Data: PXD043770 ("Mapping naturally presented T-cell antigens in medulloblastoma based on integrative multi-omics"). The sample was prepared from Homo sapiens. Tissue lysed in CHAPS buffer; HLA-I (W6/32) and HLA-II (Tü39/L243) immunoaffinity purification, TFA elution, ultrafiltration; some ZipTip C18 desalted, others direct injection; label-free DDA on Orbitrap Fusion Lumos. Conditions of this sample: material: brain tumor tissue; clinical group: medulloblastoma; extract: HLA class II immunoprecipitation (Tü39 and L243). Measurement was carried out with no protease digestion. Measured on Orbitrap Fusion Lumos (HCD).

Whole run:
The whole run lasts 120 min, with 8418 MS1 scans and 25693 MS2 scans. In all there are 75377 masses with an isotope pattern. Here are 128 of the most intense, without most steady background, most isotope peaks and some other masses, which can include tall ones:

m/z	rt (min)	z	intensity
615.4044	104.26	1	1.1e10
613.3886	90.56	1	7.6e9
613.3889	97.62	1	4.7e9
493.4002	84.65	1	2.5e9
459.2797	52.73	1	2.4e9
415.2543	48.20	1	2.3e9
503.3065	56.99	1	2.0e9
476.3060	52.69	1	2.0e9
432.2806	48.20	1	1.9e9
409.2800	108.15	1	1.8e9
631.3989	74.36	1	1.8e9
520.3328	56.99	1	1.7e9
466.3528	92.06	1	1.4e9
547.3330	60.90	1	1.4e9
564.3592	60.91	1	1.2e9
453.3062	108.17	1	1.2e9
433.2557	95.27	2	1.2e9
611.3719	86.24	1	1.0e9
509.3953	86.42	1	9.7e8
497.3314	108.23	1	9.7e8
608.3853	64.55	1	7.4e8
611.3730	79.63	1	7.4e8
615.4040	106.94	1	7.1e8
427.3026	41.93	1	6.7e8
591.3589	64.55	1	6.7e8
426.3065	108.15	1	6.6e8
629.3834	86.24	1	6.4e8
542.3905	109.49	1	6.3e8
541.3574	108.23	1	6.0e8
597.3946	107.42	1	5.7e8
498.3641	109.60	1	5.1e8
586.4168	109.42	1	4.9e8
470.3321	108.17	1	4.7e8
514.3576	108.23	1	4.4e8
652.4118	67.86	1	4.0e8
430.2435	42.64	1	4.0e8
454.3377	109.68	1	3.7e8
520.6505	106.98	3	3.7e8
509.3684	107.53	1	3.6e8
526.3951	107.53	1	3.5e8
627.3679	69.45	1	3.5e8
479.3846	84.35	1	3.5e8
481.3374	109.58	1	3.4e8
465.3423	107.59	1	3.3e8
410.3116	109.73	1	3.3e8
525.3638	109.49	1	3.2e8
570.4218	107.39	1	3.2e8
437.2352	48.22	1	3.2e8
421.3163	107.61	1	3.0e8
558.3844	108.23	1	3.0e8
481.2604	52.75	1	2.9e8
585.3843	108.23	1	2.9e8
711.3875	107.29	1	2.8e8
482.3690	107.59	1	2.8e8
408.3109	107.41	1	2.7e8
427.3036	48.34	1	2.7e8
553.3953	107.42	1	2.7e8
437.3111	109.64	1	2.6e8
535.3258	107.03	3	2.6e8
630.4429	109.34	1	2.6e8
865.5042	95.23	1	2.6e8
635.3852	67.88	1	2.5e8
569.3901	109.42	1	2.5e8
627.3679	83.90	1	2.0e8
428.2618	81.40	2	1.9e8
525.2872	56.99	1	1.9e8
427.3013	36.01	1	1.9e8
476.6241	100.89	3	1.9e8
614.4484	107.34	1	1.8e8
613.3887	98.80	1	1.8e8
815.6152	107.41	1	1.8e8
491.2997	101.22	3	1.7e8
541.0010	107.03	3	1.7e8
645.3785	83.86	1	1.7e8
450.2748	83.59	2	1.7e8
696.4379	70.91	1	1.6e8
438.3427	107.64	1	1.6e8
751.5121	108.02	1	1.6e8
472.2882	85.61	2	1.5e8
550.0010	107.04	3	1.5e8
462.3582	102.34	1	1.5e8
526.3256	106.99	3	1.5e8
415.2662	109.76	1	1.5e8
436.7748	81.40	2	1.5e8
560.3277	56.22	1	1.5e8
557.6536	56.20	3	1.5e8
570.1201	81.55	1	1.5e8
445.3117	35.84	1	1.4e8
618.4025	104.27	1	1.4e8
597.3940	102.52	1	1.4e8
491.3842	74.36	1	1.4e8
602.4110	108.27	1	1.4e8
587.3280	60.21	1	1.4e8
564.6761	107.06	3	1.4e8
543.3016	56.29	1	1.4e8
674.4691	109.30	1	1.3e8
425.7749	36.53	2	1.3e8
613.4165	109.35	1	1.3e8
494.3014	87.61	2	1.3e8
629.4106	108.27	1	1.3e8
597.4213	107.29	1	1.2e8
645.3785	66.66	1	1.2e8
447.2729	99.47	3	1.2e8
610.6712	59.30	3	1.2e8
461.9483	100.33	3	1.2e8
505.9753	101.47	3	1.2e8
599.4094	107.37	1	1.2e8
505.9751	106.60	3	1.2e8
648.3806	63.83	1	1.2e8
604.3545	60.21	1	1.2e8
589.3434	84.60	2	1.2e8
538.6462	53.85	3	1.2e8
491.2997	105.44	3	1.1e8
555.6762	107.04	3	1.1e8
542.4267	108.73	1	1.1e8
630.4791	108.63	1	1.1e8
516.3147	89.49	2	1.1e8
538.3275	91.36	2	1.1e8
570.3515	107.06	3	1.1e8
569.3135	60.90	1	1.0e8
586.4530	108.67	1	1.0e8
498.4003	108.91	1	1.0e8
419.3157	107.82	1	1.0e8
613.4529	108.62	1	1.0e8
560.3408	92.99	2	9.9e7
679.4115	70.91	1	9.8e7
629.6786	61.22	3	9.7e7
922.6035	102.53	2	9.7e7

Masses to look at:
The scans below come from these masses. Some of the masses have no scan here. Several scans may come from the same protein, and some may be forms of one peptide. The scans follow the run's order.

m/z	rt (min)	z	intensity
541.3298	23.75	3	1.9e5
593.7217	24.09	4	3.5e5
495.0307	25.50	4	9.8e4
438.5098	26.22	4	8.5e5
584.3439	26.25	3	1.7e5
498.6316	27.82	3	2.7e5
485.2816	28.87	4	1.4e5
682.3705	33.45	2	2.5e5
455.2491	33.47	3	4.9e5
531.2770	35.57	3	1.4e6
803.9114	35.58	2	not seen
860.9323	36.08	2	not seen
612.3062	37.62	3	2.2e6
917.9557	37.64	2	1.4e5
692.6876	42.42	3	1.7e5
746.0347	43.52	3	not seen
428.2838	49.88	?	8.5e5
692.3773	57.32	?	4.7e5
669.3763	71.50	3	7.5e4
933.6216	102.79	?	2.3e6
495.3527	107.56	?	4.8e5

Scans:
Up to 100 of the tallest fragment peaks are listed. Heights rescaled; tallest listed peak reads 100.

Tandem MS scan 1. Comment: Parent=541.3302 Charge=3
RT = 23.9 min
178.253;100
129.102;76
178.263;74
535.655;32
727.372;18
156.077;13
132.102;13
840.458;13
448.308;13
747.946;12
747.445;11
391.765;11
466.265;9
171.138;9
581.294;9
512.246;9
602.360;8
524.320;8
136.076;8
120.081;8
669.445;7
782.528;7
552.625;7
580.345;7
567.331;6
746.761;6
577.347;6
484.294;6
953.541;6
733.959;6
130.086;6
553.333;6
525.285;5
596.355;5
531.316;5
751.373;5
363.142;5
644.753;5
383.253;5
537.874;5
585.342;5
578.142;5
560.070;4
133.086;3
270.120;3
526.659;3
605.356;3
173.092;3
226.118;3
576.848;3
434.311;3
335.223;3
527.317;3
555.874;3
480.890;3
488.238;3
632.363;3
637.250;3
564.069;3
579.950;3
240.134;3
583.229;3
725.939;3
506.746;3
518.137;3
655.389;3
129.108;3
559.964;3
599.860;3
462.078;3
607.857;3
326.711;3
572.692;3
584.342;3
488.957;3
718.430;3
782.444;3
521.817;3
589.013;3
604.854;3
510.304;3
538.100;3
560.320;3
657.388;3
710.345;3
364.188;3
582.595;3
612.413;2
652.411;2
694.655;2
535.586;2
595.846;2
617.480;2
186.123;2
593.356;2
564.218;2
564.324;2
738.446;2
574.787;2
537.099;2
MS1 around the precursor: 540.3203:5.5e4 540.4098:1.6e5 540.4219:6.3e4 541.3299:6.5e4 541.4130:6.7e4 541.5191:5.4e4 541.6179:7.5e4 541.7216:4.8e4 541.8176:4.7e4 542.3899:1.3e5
Identified fragments: y1 156.077, y2 270.120, y4 512.246, y6 727.372, y6^2 364.188, y7 840.458, y8 953.541, y13^2 747.445, b2 186.123, b6 669.445, b6^2 335.223, b7 782.528, b7^2 391.765, b8^2 448.308, b10^2 555.874, b11^2 612.413, b13^2 733.959, y6-NH3 710.345, y13-H2O^2 738.446, b5-NH3 524.320, b6-NH3 652.411, b6-NH3^2 326.711, b7-NH3^2 383.253, precursor-NH3^3 535.655, y13^2 isotope 747.946
Putative peptide: KGKNIKIISKIENH
Confidence: 0.99
Lower-ranked matches: none
Protein: Pyruvate kinase PKM (PKM, P14618)

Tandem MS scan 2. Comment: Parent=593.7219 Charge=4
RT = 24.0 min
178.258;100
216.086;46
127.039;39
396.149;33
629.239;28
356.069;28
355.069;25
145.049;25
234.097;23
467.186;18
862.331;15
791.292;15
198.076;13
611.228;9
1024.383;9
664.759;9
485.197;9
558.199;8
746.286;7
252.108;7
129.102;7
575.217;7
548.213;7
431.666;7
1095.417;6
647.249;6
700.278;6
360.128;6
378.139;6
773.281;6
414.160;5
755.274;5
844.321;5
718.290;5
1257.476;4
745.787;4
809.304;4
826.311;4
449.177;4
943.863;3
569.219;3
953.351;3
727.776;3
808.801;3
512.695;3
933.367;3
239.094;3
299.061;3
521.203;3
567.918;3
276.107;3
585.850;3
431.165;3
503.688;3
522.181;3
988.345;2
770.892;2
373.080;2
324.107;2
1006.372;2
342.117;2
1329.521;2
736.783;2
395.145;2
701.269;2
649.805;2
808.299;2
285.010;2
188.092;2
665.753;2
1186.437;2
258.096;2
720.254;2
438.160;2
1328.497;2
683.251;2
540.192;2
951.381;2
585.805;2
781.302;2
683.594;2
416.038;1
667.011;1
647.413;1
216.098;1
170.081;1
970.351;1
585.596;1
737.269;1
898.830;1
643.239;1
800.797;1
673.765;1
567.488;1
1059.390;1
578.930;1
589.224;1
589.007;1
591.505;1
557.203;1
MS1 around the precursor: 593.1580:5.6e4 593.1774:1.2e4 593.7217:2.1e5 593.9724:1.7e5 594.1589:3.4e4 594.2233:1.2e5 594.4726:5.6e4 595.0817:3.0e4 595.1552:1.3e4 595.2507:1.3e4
Identified fragments: none
Putative peptide: no reliable match

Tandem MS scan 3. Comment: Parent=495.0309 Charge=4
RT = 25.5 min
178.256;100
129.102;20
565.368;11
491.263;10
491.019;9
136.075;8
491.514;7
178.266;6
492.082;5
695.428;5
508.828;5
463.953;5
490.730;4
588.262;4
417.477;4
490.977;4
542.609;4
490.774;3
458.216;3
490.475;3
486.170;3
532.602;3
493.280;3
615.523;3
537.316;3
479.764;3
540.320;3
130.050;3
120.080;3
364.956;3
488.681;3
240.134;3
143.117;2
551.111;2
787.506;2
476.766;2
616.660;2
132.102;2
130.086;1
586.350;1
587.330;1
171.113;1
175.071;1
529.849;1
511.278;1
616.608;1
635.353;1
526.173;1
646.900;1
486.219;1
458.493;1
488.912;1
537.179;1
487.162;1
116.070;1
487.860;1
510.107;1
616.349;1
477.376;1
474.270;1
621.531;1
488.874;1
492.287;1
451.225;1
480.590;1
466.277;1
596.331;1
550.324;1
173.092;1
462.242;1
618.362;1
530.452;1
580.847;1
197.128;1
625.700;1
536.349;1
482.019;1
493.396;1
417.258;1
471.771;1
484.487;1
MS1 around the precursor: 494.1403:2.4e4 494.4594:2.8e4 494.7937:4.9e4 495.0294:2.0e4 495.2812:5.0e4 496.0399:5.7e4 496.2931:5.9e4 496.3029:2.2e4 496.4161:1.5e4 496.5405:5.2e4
Identified fragments: y7 787.506, y9^2 508.828, y10^2 565.368, y11^2 646.900, y12^2 695.428, y12^3 463.953, y16^4 466.277, b5 588.262, y1-H2O 129.102, y1-NH3 130.086, a2 175.071, precursor-NH3^4 490.774, immonium Y 136.075
Putative peptide: DSEKQPYITKAAKLKEK
Confidence: 0.90
Lower-ranked matches: none
Protein: High mobility group protein B3 (HMGB3, O15347)

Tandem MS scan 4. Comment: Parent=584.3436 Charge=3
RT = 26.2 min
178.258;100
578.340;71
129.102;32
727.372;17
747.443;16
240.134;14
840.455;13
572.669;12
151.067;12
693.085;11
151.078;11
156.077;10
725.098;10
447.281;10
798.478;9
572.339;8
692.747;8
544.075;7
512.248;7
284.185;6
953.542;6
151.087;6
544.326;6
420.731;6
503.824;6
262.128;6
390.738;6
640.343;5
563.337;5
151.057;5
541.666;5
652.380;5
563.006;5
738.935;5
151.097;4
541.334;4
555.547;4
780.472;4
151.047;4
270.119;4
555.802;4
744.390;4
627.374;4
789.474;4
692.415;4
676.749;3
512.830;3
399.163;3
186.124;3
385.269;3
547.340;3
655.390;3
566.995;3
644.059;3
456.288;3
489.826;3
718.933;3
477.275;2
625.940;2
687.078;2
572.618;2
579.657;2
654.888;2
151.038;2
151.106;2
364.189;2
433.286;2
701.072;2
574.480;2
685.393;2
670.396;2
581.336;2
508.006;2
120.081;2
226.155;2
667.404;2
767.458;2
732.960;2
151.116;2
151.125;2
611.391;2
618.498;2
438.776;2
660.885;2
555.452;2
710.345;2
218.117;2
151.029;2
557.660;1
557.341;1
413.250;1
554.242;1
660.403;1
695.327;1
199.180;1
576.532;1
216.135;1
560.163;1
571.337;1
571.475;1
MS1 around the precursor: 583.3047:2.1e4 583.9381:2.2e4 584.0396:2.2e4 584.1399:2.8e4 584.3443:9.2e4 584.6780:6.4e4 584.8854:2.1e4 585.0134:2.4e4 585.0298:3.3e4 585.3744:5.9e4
Against scan 1, this peptide measures about 129.04 Da heavier. Shared peaks include scan 1's y1, y2, y4, y6, y6^2, y7, y8 and y13^2. Shifted by that mass, divided by the ion's charge: scan 1's b6 to 798.478 (b7 here), b7^2 to 456.288 (b8^2 here), b8^2 to 512.830 (b9^2 here).
Identified fragments: y1 156.077, y2 270.119, y3 399.163, y4 512.248, y5 640.343, y6 727.372, y6^2 364.189, y7 840.455, y7^2 420.731, y8 953.542, y8^2 477.275, y11^2 654.888, y12^2 718.933, y13^2 747.443, y14^3 541.334, b6 670.396, b7 798.478, b8^2 456.288, b9^2 512.830, y6-NH3 710.345, y13-NH3^2 738.935, b2-H2O 240.134, b6-H2O 652.380, b7-H2O 780.472, b7-H2O^2 390.738, b8-H2O^2 447.281, b9-H2O^2 503.824, b10-H2O^2 547.340, b11-H2O^2 611.391, b14-H2O^2 789.474, precursor-H2O^3 578.340, int GKNI 413.250, y14^3 isotope 541.666
Putative peptide: EKGKNIKIISKIENH
Confidence: 0.99
Lower-ranked matches: none
Protein: Pyruvate kinase PKM (PKM, P14618)

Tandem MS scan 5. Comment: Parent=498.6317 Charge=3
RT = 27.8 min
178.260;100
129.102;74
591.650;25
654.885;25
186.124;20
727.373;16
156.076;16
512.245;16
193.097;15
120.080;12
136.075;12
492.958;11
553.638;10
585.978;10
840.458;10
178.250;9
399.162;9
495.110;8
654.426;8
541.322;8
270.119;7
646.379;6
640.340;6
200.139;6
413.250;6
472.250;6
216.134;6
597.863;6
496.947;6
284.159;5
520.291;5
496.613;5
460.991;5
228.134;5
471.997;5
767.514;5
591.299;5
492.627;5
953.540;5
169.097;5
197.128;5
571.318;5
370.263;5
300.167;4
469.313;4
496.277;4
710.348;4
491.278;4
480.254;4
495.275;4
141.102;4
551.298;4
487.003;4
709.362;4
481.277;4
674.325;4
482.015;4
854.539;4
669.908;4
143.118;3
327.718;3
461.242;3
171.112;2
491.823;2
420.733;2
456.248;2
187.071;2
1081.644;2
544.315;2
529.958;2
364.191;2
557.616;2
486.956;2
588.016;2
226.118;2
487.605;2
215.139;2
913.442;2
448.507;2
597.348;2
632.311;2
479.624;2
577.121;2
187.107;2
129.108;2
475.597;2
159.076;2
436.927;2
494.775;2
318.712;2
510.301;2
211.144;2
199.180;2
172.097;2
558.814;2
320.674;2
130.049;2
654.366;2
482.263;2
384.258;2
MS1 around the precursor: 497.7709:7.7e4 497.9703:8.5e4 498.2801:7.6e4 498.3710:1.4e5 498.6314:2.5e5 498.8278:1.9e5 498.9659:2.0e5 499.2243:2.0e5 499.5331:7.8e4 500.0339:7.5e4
Against scan 1, this peptide measures about 128.10 Da lighter. Recurring here: that scan's y1, y2, y4, y6, y6^2, y7 and y8. Moved by the same mass, divided by the ion's charge: scan 1's b7 to 654.426 (b6 here), b7^2 to 327.718 (b6^2 here), b8^2 to 384.258 (b7^2 here), b10^2 to 491.823 (b9^2 here), b13^2 to 669.908 (b12^2 here).
Identified fragments: y1 156.076, y2 270.119, y3 399.162, y4 512.245, y5 640.340, y5^2 320.674, y6 727.373, y6^2 364.191, y7 840.458, y7^2 420.733, y8 953.540, y9 1081.644, y9^2 541.322, y10^2 597.863, y11^2 654.885, y11^3 436.927, y12^3 479.624, b2 186.124, b3 300.167, b4 413.250, b6 654.426, b6^2 327.718, b7 767.514, b7^2 384.258, b8 854.539, b9^2 491.823, b12^2 669.908, y6-H2O 709.362, y6-NH3 710.348, b2-NH3 169.097, b6-H2O^2 318.712, precursor-H2O^3 492.627, precursor-NH3^3 492.958, int NIKI 469.313
Putative peptide: GKNIKIISKIENH
Confidence: 0.99
Lower-ranked matches: none
Protein: Pyruvate kinase PKM (PKM, P14618)

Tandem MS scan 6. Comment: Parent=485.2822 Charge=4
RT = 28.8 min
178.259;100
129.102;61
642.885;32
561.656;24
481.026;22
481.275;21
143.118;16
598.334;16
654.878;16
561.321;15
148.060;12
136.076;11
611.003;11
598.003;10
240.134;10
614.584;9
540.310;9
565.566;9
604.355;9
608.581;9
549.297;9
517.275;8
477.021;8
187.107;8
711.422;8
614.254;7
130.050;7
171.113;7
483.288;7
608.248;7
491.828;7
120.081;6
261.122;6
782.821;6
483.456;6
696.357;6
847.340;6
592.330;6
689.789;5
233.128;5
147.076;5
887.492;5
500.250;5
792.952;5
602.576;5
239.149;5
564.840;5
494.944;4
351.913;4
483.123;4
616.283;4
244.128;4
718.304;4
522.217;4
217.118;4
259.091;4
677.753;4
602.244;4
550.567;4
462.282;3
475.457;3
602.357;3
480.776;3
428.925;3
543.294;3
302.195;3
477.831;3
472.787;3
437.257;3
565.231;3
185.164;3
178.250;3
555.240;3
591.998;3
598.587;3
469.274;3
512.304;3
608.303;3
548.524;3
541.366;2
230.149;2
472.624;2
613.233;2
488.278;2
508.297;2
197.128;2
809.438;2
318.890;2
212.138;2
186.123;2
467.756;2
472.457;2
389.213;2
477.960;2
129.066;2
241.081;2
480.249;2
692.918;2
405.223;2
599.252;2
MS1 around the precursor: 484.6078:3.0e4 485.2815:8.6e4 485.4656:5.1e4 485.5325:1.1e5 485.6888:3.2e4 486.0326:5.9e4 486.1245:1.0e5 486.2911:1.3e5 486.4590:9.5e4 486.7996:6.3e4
Identified fragments: y1 148.060, y5 696.357, y6 809.438, y6^2 405.223, y7^2 469.274, y9^2 540.310, y10^2 604.355, y11^2 654.878, y12^2 711.422, y13^2 792.952, y14^3 561.321, b4 517.275, y1-H2O 130.050, b2-H2O 239.149, b2-NH3 240.134, b2-H2O^2 120.081, b4-NH3 500.250, precursor-H2O^4 480.776, precursor-NH3^4 481.026, immonium Y 136.076, precursor-NH3^4 isotope 481.275, y14^3 isotope 561.656
Putative peptide: KQPYITKAAKLKEKYE
Confidence: 0.99
Lower-ranked matches: none
Protein: High mobility group protein B3 (HMGB3, O15347)

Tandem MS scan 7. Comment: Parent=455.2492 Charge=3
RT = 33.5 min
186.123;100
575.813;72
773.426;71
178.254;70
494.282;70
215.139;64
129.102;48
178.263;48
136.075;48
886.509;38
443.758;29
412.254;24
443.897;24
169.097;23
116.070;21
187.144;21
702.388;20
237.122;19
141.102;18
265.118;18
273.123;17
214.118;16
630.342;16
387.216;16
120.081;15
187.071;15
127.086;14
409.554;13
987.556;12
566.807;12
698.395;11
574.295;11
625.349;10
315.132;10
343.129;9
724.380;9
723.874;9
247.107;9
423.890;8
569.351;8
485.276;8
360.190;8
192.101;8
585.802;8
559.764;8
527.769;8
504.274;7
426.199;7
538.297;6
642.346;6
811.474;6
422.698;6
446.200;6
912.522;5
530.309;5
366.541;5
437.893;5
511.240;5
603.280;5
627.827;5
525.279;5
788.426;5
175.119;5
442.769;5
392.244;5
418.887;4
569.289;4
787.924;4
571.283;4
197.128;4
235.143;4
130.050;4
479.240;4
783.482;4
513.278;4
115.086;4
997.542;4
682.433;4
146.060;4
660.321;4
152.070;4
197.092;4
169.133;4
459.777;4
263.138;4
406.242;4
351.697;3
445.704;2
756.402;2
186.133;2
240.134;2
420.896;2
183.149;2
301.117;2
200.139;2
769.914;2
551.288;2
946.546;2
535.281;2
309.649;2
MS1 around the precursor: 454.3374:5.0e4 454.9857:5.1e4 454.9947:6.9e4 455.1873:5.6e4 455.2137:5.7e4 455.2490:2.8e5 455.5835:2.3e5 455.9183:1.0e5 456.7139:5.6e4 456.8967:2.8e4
Identified fragments: y5 574.295, y6 702.388, y6^2 351.697, y7 773.426, y7^2 387.216, y8 886.509, y8^2 443.758, y9 987.556, y9^2 494.282, y10^2 575.813, y11^2 625.349, b2 214.118, b8 946.546, y2-H2O 187.071, y7-NH3 756.402, y9-H2O^2 485.276, y10-H2O^2 566.807, b2-NH3 197.092, a2 186.123, int TI-CO 187.144, int TI-H2O 197.128, int AK 200.139, int TI 215.139, int VY-CO 235.143, int YT-CO 237.122, int YT-H2O 247.107, int VY 263.138, int YT 265.118, immonium Y 136.075
Putative peptide: NVYTIAKRNVEG
Confidence: 0.99
Lower-ranked matches: none
Protein: AP-2 complex subunit beta (AP2B1, P63010)

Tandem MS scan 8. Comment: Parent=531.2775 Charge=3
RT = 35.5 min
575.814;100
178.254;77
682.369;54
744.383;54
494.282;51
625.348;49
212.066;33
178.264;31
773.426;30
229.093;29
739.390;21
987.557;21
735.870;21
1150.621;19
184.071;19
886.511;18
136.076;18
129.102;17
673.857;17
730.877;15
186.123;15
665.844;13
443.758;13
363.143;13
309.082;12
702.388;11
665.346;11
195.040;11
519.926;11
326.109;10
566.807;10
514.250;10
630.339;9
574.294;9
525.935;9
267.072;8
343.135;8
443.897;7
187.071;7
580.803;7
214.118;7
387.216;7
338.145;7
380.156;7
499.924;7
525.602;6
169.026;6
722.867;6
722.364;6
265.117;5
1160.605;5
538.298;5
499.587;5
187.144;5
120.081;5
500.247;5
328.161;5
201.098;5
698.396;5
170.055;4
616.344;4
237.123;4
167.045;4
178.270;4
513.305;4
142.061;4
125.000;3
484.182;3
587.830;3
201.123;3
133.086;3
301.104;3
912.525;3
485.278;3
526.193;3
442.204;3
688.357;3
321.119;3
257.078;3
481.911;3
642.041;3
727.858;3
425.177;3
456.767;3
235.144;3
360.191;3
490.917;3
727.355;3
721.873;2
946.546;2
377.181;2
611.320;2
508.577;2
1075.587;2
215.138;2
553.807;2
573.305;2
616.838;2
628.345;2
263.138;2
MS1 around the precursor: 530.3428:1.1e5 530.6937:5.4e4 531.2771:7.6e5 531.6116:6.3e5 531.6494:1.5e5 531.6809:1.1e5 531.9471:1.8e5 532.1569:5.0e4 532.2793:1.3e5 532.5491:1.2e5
Against scan 7, this peptide measures about 228.08 Da heavier. The peaks in common include scan 7's y7, y7^2, y8, y8^2, y9, y9^2, y10^2 and y11^2. Shifted by that mass: that scan's b2 to 442.204 (b4 here).
Identified fragments: y5 574.294, y6 702.388, y7 773.426, y7^2 387.216, y8 886.511, y8^2 443.758, y9 987.557, y9^2 494.282, y10 1150.621, y10^2 575.814, y11^2 625.348, y12^2 682.369, y13^2 739.390, b2 229.093, b3 343.135, b4 442.204, y2-H2O 187.071, y9-H2O^2 485.278, y10-H2O^2 566.807, y11-H2O^2 616.344, y11-NH3^2 616.838, y12-NH3^2 673.857, y13-NH3^2 730.877, b2-NH3 212.066, b3-NH3 326.109, b4-NH3 425.177, a2 201.098, precursor-NH3^3 525.602, int NV-CO 186.123, int TI-CO 187.144, int NV 214.118, int TI 215.138, int VY-CO 235.144, int YT-CO 237.123, int VY 263.138, int YT 265.117, int NNV 328.161, int NVY 377.181, immonium Y 136.076, precursor-NH3^3 isotope 525.935
Putative peptide: NNNVYTIAKRNVEG
Confidence: 0.99
Lower-ranked matches: none
Protein: AP-2 complex subunit beta (AP2B1, P63010)

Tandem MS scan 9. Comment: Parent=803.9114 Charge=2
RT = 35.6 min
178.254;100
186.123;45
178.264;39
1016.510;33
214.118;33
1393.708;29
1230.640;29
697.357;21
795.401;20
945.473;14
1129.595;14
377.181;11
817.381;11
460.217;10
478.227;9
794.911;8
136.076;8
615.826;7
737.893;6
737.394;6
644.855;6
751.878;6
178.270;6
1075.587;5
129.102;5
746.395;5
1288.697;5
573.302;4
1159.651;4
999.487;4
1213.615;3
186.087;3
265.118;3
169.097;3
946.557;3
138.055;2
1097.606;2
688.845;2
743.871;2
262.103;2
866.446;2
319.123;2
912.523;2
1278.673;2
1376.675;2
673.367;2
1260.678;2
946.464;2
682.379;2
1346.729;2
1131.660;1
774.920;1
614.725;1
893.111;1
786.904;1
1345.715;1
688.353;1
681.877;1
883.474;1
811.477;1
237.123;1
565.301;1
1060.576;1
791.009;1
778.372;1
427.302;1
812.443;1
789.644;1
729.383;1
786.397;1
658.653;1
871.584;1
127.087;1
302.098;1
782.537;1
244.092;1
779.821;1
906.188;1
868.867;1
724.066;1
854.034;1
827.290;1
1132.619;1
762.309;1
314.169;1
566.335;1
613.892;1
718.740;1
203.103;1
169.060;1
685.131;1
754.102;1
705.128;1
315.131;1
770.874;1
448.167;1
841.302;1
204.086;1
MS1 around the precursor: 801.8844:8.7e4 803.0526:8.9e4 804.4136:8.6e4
Compared with scan 7, the neutral mass is about 243.08 Da heavier. Recurring here: scan 7's b2. Shifted by that mass, divided by the ion's charge: scan 7's y5 to 817.381 (y7 here), y6 to 945.473 (y8 here), y7 to 1016.510 (y9 here), y8 to 1129.595 (y10 here), y8^2 to 565.301 (y10^2 here).
Identified fragments: y2 262.103, y3 319.123, y4 448.167, y7 817.381, y8 945.473, y9 1016.510, y10 1129.595, y10^2 565.301, y11 1230.640, y11^2 615.826, y12 1393.708, y12^2 697.357, b2 214.118, b3 377.181, b4 478.227, b9 1060.576, b10 1159.651, b11 1288.697, b11^2 644.855, b12 1345.715, b12^2 673.367, b13^2 737.394, y2-H2O 244.092, y3-NH3 302.098, y9-NH3 999.487, y11-NH3 1213.615, y12-NH3 1376.675, y12-H2O^2 688.353, y12-NH3^2 688.845, y13-H2O^2 737.893, b4-H2O 460.217, b5-H2O 573.302, a2 186.123, a10 1131.660, precursor-H2O^2 794.911, precursor-NH3^2 795.401, int GQ 186.087, int YT-CO 237.123, int YT 265.118, int EGQ 315.131, immonium Y 136.076, b12 isotope 1346.729
Putative peptide: NVYTIAKRNVEGQD
Confidence: 0.99
Lower-ranked matches: none
Protein: AP-2 complex subunit beta (AP2B1, P63010)

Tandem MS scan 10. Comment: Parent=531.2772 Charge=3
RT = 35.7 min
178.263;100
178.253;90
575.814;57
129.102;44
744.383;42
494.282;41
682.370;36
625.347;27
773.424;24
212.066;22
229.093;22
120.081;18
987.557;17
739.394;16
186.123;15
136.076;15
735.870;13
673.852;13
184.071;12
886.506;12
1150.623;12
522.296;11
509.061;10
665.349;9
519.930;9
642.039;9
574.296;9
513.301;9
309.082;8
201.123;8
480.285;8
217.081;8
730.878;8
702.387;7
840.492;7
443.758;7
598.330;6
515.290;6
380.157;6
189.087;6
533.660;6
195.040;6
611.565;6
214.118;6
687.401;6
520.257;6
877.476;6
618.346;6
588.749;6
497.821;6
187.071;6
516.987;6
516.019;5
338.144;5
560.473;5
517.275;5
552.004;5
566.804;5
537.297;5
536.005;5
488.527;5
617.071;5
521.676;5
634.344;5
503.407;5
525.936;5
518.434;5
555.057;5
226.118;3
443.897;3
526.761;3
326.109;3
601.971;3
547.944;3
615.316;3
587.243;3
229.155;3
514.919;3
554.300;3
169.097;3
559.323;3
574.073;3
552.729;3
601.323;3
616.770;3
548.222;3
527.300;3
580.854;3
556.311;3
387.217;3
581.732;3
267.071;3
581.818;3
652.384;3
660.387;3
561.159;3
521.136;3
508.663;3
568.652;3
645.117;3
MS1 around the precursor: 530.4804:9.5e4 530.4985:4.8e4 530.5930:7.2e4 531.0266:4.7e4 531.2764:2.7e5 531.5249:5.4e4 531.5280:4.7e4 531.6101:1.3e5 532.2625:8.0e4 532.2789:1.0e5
The same precursor as scan 8 and at about the same time. The peaks in common include scan 8's y8^2, y9, y9^2, y10, y10^2, y11^2, y12^2 and y13^2.
Identified fragments: y5 574.296, y6 702.387, y7 773.424, y7^2 387.217, y8 886.506, y8^2 443.758, y9 987.557, y9^2 494.282, y10 1150.623, y10^2 575.814, y11^2 625.347, y12^2 682.370, y13^2 739.394, b2 229.093, y2-H2O 187.071, y10-H2O^2 566.804, y12-NH3^2 673.852, y13-NH3^2 730.878, b2-NH3 212.066, b3-NH3 326.109, immonium Y 136.076
Putative peptide: NNNVYTIAKRNVEG
Confidence: 0.99
Lower-ranked matches: none
Protein: AP-2 complex subunit beta (AP2B1, P63010)

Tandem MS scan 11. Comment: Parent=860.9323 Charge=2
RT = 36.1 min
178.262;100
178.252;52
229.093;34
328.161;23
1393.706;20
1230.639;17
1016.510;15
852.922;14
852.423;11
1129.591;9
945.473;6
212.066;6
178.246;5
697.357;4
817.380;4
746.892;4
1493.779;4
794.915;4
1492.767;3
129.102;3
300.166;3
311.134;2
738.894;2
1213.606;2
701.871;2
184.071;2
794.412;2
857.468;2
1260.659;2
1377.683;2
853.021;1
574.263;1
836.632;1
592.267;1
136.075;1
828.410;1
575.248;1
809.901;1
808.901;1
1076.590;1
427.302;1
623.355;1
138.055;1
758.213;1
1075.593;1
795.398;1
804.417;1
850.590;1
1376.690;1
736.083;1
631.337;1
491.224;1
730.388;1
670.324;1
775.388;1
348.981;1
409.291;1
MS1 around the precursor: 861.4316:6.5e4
Compared with scan 9, this peptide measures about 114.04 Da heavier. Shared peaks include that scan's y7, y8, y9, y10, y11, y12 and y12^2. Moved by the same mass, divided by the ion's charge: that scan's b2 to 328.161 (b3 here), b3 to 491.224 (b4 here), b4 to 592.267 (b5 here), b11^2 to 701.871 (b12^2 here), b12^2 to 730.388 (b13^2 here).
Identified fragments: y7 817.380, y8 945.473, y9 1016.510, y10 1129.591, y11 1230.639, y12 1393.706, y12^2 697.357, y13 1492.767, y13^2 746.892, b2 229.093, b3 328.161, b4 491.224, b5 592.267, b12^2 701.871, b13^2 730.388, b14^2 794.412, y11-NH3 1213.606, y12-NH3 1376.690, y14-NH3^2 795.398, b2-NH3 212.066, b3-NH3 311.134, b5-H2O 574.263, b5-NH3 575.248, a3 300.166, precursor-NH3^2 852.423, immonium Y 136.075, precursor-NH3^2 isotope 852.922, y12-NH3 isotope 1377.683, y13 isotope 1493.779
Putative peptide: NNVYTIAKRNVEGQD
Confidence: 0.99
Lower-ranked matches: none
Protein: AP-2 complex subunit beta (AP2B1, P63010)

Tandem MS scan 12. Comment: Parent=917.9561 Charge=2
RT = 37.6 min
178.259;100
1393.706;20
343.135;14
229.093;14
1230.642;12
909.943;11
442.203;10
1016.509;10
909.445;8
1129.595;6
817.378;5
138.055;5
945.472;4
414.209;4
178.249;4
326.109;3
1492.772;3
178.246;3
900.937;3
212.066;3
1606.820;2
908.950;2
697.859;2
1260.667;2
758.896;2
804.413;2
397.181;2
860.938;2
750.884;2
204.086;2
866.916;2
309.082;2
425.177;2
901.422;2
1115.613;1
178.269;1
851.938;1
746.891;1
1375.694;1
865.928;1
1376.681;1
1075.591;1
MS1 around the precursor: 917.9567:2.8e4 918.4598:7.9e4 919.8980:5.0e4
Against scan 11, this peptide measures about 114.05 Da heavier. The peaks in common include scan 11's y7, y8, y9, y10, y11, y12, y13 and y13^2. Moved by the same mass, divided by the ion's charge: that scan's b3 to 442.203 (b4 here), b12^2 to 758.896 (b13^2 here).
Identified fragments: y7 817.378, y8 945.472, y9 1016.509, y10 1129.595, y11 1230.642, y12 1393.706, y13 1492.772, y13^2 746.891, y14 1606.820, y15^2 860.938, b2 229.093, b3 343.135, b4 442.203, b13^2 758.896, y12-H2O 1375.694, y12-NH3 1376.681, b2-NH3 212.066, b3-NH3 326.109, b4-NH3 425.177, a4 414.209, precursor-H2O^2 908.950, precursor-NH3^2 909.445, precursor-NH3^2 isotope 909.943
Putative peptide: NNNVYTIAKRNVEGQD
Confidence: 0.99
Lower-ranked matches: none
Protein: AP-2 complex subunit beta (AP2B1, P63010)

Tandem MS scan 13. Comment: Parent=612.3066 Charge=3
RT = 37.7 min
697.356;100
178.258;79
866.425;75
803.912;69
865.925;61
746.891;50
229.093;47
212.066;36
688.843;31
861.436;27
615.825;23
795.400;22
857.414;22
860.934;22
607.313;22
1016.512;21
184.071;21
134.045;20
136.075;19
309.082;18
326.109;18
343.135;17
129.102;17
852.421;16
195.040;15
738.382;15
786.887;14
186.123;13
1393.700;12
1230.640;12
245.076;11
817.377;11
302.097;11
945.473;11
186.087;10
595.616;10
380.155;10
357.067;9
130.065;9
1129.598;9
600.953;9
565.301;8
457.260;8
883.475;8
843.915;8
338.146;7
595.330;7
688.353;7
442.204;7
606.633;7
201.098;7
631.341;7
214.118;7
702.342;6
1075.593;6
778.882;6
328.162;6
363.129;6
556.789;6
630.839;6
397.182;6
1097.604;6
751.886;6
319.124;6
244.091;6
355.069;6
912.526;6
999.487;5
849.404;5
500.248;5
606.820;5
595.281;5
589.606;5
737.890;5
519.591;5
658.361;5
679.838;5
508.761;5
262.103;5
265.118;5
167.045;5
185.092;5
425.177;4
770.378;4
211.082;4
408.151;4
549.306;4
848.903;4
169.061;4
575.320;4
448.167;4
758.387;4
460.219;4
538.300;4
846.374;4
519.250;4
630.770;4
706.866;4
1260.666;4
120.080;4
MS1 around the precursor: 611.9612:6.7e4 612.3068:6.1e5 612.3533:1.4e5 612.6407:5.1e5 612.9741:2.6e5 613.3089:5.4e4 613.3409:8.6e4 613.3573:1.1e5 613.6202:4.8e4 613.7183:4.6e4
The same neutral mass as scan 12, in a different charge state and at about the same time. Shared peaks include that scan's y7, y8, y9, y10, y11, y12, y13^2 and y15^2.
Identified fragments: y1 134.045, y2 262.103, y3 319.124, y4 448.167, y7 817.377, y8 945.473, y9 1016.512, y9^2 508.761, y10 1129.598, y10^2 565.301, y11 1230.640, y11^2 615.825, y12 1393.700, y12^2 697.356, y13^2 746.891, y14^2 803.912, y15^2 860.934, b2 229.093, b3 343.135, b4 442.204, y2-H2O 244.091, y2-NH3 245.076, y3-NH3 302.097, y9-NH3 999.487, y9-NH3^2 500.248, y10-NH3^2 556.789, y11-H2O^2 606.820, y11-NH3^2 607.313, y12-H2O^2 688.353, y12-NH3^2 688.843, y13-H2O^2 737.890, y13-NH3^2 738.382, y14-NH3^2 795.400, y15-NH3^2 852.421, b2-H2O 211.082, b2-NH3 212.066, b3-NH3 326.109, b4-NH3 425.177, a2 201.098, precursor-NH3^3 606.633, int GQ 186.087, int NV-CO 186.123, int NV 214.118, int YT 265.118, int NNV 328.162, immonium Y 136.075, y15^2 isotope 861.436
Putative peptide: NNNVYTIAKRNVEGQD
Confidence: 0.99
Lower-ranked matches: none
Protein: AP-2 complex subunit beta (AP2B1, P63010)

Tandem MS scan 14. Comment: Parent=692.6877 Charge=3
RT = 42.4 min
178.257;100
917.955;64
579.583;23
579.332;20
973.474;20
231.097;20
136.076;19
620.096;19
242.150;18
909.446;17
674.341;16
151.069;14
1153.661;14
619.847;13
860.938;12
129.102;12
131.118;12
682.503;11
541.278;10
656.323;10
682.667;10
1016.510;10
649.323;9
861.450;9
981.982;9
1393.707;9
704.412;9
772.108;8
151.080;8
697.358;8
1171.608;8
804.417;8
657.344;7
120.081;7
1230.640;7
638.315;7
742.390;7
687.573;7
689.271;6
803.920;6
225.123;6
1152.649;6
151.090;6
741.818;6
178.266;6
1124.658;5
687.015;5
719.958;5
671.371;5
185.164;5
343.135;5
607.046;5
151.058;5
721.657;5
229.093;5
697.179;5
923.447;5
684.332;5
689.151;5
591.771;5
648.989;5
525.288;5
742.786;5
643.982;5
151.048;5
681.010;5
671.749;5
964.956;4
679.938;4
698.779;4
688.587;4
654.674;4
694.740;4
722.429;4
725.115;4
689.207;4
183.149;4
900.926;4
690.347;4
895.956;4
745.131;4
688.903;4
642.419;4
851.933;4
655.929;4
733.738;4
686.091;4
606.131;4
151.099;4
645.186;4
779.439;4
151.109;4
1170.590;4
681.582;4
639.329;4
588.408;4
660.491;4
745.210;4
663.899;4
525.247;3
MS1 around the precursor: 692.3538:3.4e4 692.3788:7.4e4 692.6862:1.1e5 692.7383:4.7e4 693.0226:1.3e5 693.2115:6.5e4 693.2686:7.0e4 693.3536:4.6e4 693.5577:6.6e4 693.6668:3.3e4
Relative to scan 13, the neutral mass is about 241.14 Da heavier. Recurring here: that scan's y9, y11, y12, y12^2, y14^2 and y15^2.
Identified fragments: y9 1016.510, y11 1230.640, y12 1393.707, y12^2 697.358, y14^2 803.920, y15^2 860.938, y16^2 917.955, y17^2 981.982, b2 242.150, y15-H2O^2 851.933, y16-NH3^2 909.446, y17-NH3^2 973.474, b2-NH3 225.123, precursor-NH3^3 687.015, int NNN 343.135, immonium Y 136.076, y14^2 isotope 804.417
Putative peptide: LQNNNVYTIAKRNVEGQD
Confidence: 0.90
Lower-ranked matches: none
Protein: AP-2 complex subunit beta (AP2B1, P63010)

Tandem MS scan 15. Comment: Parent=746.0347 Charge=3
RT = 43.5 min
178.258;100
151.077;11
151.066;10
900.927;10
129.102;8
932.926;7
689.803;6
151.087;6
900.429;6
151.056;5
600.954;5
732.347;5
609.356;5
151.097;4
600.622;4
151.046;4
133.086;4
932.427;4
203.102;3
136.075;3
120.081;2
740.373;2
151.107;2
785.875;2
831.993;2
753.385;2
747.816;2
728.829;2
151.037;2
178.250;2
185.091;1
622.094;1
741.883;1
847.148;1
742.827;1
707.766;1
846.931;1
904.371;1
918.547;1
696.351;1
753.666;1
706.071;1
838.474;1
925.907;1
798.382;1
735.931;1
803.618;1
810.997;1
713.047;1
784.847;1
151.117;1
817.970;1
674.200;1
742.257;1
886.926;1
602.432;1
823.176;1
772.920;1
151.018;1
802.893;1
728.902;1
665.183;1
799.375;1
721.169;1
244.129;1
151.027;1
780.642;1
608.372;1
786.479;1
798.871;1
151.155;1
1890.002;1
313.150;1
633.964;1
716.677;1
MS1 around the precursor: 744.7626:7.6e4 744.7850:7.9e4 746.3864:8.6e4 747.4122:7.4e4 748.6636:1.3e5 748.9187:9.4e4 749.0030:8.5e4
Identified fragments: none
Putative peptide: unassigned

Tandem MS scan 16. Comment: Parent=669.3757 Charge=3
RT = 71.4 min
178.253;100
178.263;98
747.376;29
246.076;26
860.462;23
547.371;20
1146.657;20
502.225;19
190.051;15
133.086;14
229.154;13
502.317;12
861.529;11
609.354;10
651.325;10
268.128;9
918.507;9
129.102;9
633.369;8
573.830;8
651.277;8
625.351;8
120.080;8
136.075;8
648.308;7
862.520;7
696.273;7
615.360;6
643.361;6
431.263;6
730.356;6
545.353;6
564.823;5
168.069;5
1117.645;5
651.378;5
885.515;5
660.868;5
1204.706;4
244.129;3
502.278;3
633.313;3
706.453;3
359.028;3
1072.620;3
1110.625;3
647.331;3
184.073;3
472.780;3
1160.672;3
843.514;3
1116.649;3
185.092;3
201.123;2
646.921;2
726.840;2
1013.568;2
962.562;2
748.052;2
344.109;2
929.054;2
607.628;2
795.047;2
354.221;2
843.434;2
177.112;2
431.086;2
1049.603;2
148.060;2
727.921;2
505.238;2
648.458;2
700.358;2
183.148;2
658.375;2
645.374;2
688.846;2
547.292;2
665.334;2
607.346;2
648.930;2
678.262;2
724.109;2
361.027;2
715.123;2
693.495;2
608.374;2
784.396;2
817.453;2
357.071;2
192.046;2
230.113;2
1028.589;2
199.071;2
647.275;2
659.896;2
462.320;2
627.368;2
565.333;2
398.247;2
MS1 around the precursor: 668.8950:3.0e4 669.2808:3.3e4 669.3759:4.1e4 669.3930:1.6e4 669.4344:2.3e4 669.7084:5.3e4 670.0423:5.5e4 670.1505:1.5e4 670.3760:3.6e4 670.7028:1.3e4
Identified fragments: y2 229.154, y6 651.378, y8 861.529, y8^2 431.263, y9 962.562, y10 1049.603, y11 1146.657, y11^2 573.830, b6 648.308, b7 747.376, b8 860.462, y6-H2O 633.369, y8-H2O 843.514, y9-H2O^2 472.780, y11-H2O^2 564.823, b7-NH3 730.356, b8-NH3 843.434, immonium F 120.080
Putative peptide: NKNSFGVIPSTPLAIHTPL
Confidence: 0.90
Lower-ranked matches: none
Protein: AP-2 complex subunit beta (AP2B1, P63010)

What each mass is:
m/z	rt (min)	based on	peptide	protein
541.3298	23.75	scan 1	KGKNIKIISKIENH	PKM
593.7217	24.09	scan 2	unlabelled	-
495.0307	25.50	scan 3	DSEKQPYITKAAKLKEK	HMGB3
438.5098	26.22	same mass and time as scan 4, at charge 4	EKGKNIKIISKIENH	PKM
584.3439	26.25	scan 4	EKGKNIKIISKIENH	PKM
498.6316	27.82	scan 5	GKNIKIISKIENH	PKM
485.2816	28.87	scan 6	KQPYITKAAKLKEKYE	HMGB3
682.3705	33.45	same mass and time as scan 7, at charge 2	NVYTIAKRNVEG	AP2B1
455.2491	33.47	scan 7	NVYTIAKRNVEG	AP2B1
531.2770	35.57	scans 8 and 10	NNNVYTIAKRNVEG	AP2B1
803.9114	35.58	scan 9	NVYTIAKRNVEGQD	AP2B1
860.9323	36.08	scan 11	NNVYTIAKRNVEGQD	AP2B1
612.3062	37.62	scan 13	NNNVYTIAKRNVEGQD	AP2B1
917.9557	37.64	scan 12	NNNVYTIAKRNVEGQD	AP2B1
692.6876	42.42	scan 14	LQNNNVYTIAKRNVEGQD	AP2B1
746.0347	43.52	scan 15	unlabelled	-
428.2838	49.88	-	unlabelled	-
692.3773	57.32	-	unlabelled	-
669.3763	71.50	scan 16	NKNSFGVIPSTPLAIHTPL	AP2B1
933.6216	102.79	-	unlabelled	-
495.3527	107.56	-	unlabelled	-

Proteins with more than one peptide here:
- Scans 1, 4 and 5: 3 peptides of Pyruvate kinase PKM (PKM, P14618). These scans cover residues 260-274 of its 531 residues.
- Scans 3 and 6: 2 peptides of High mobility group protein B3 (HMGB3, O15347). These scans cover residues 136-154 of its 200 residues.
- Scans 7, 8, 9, 10, 11, 12, 13, 14 and 16: 7 peptides of AP-2 complex subunit beta (AP2B1, P63010). These scans cover residues 758-776 and 868-885 of its 937 residues.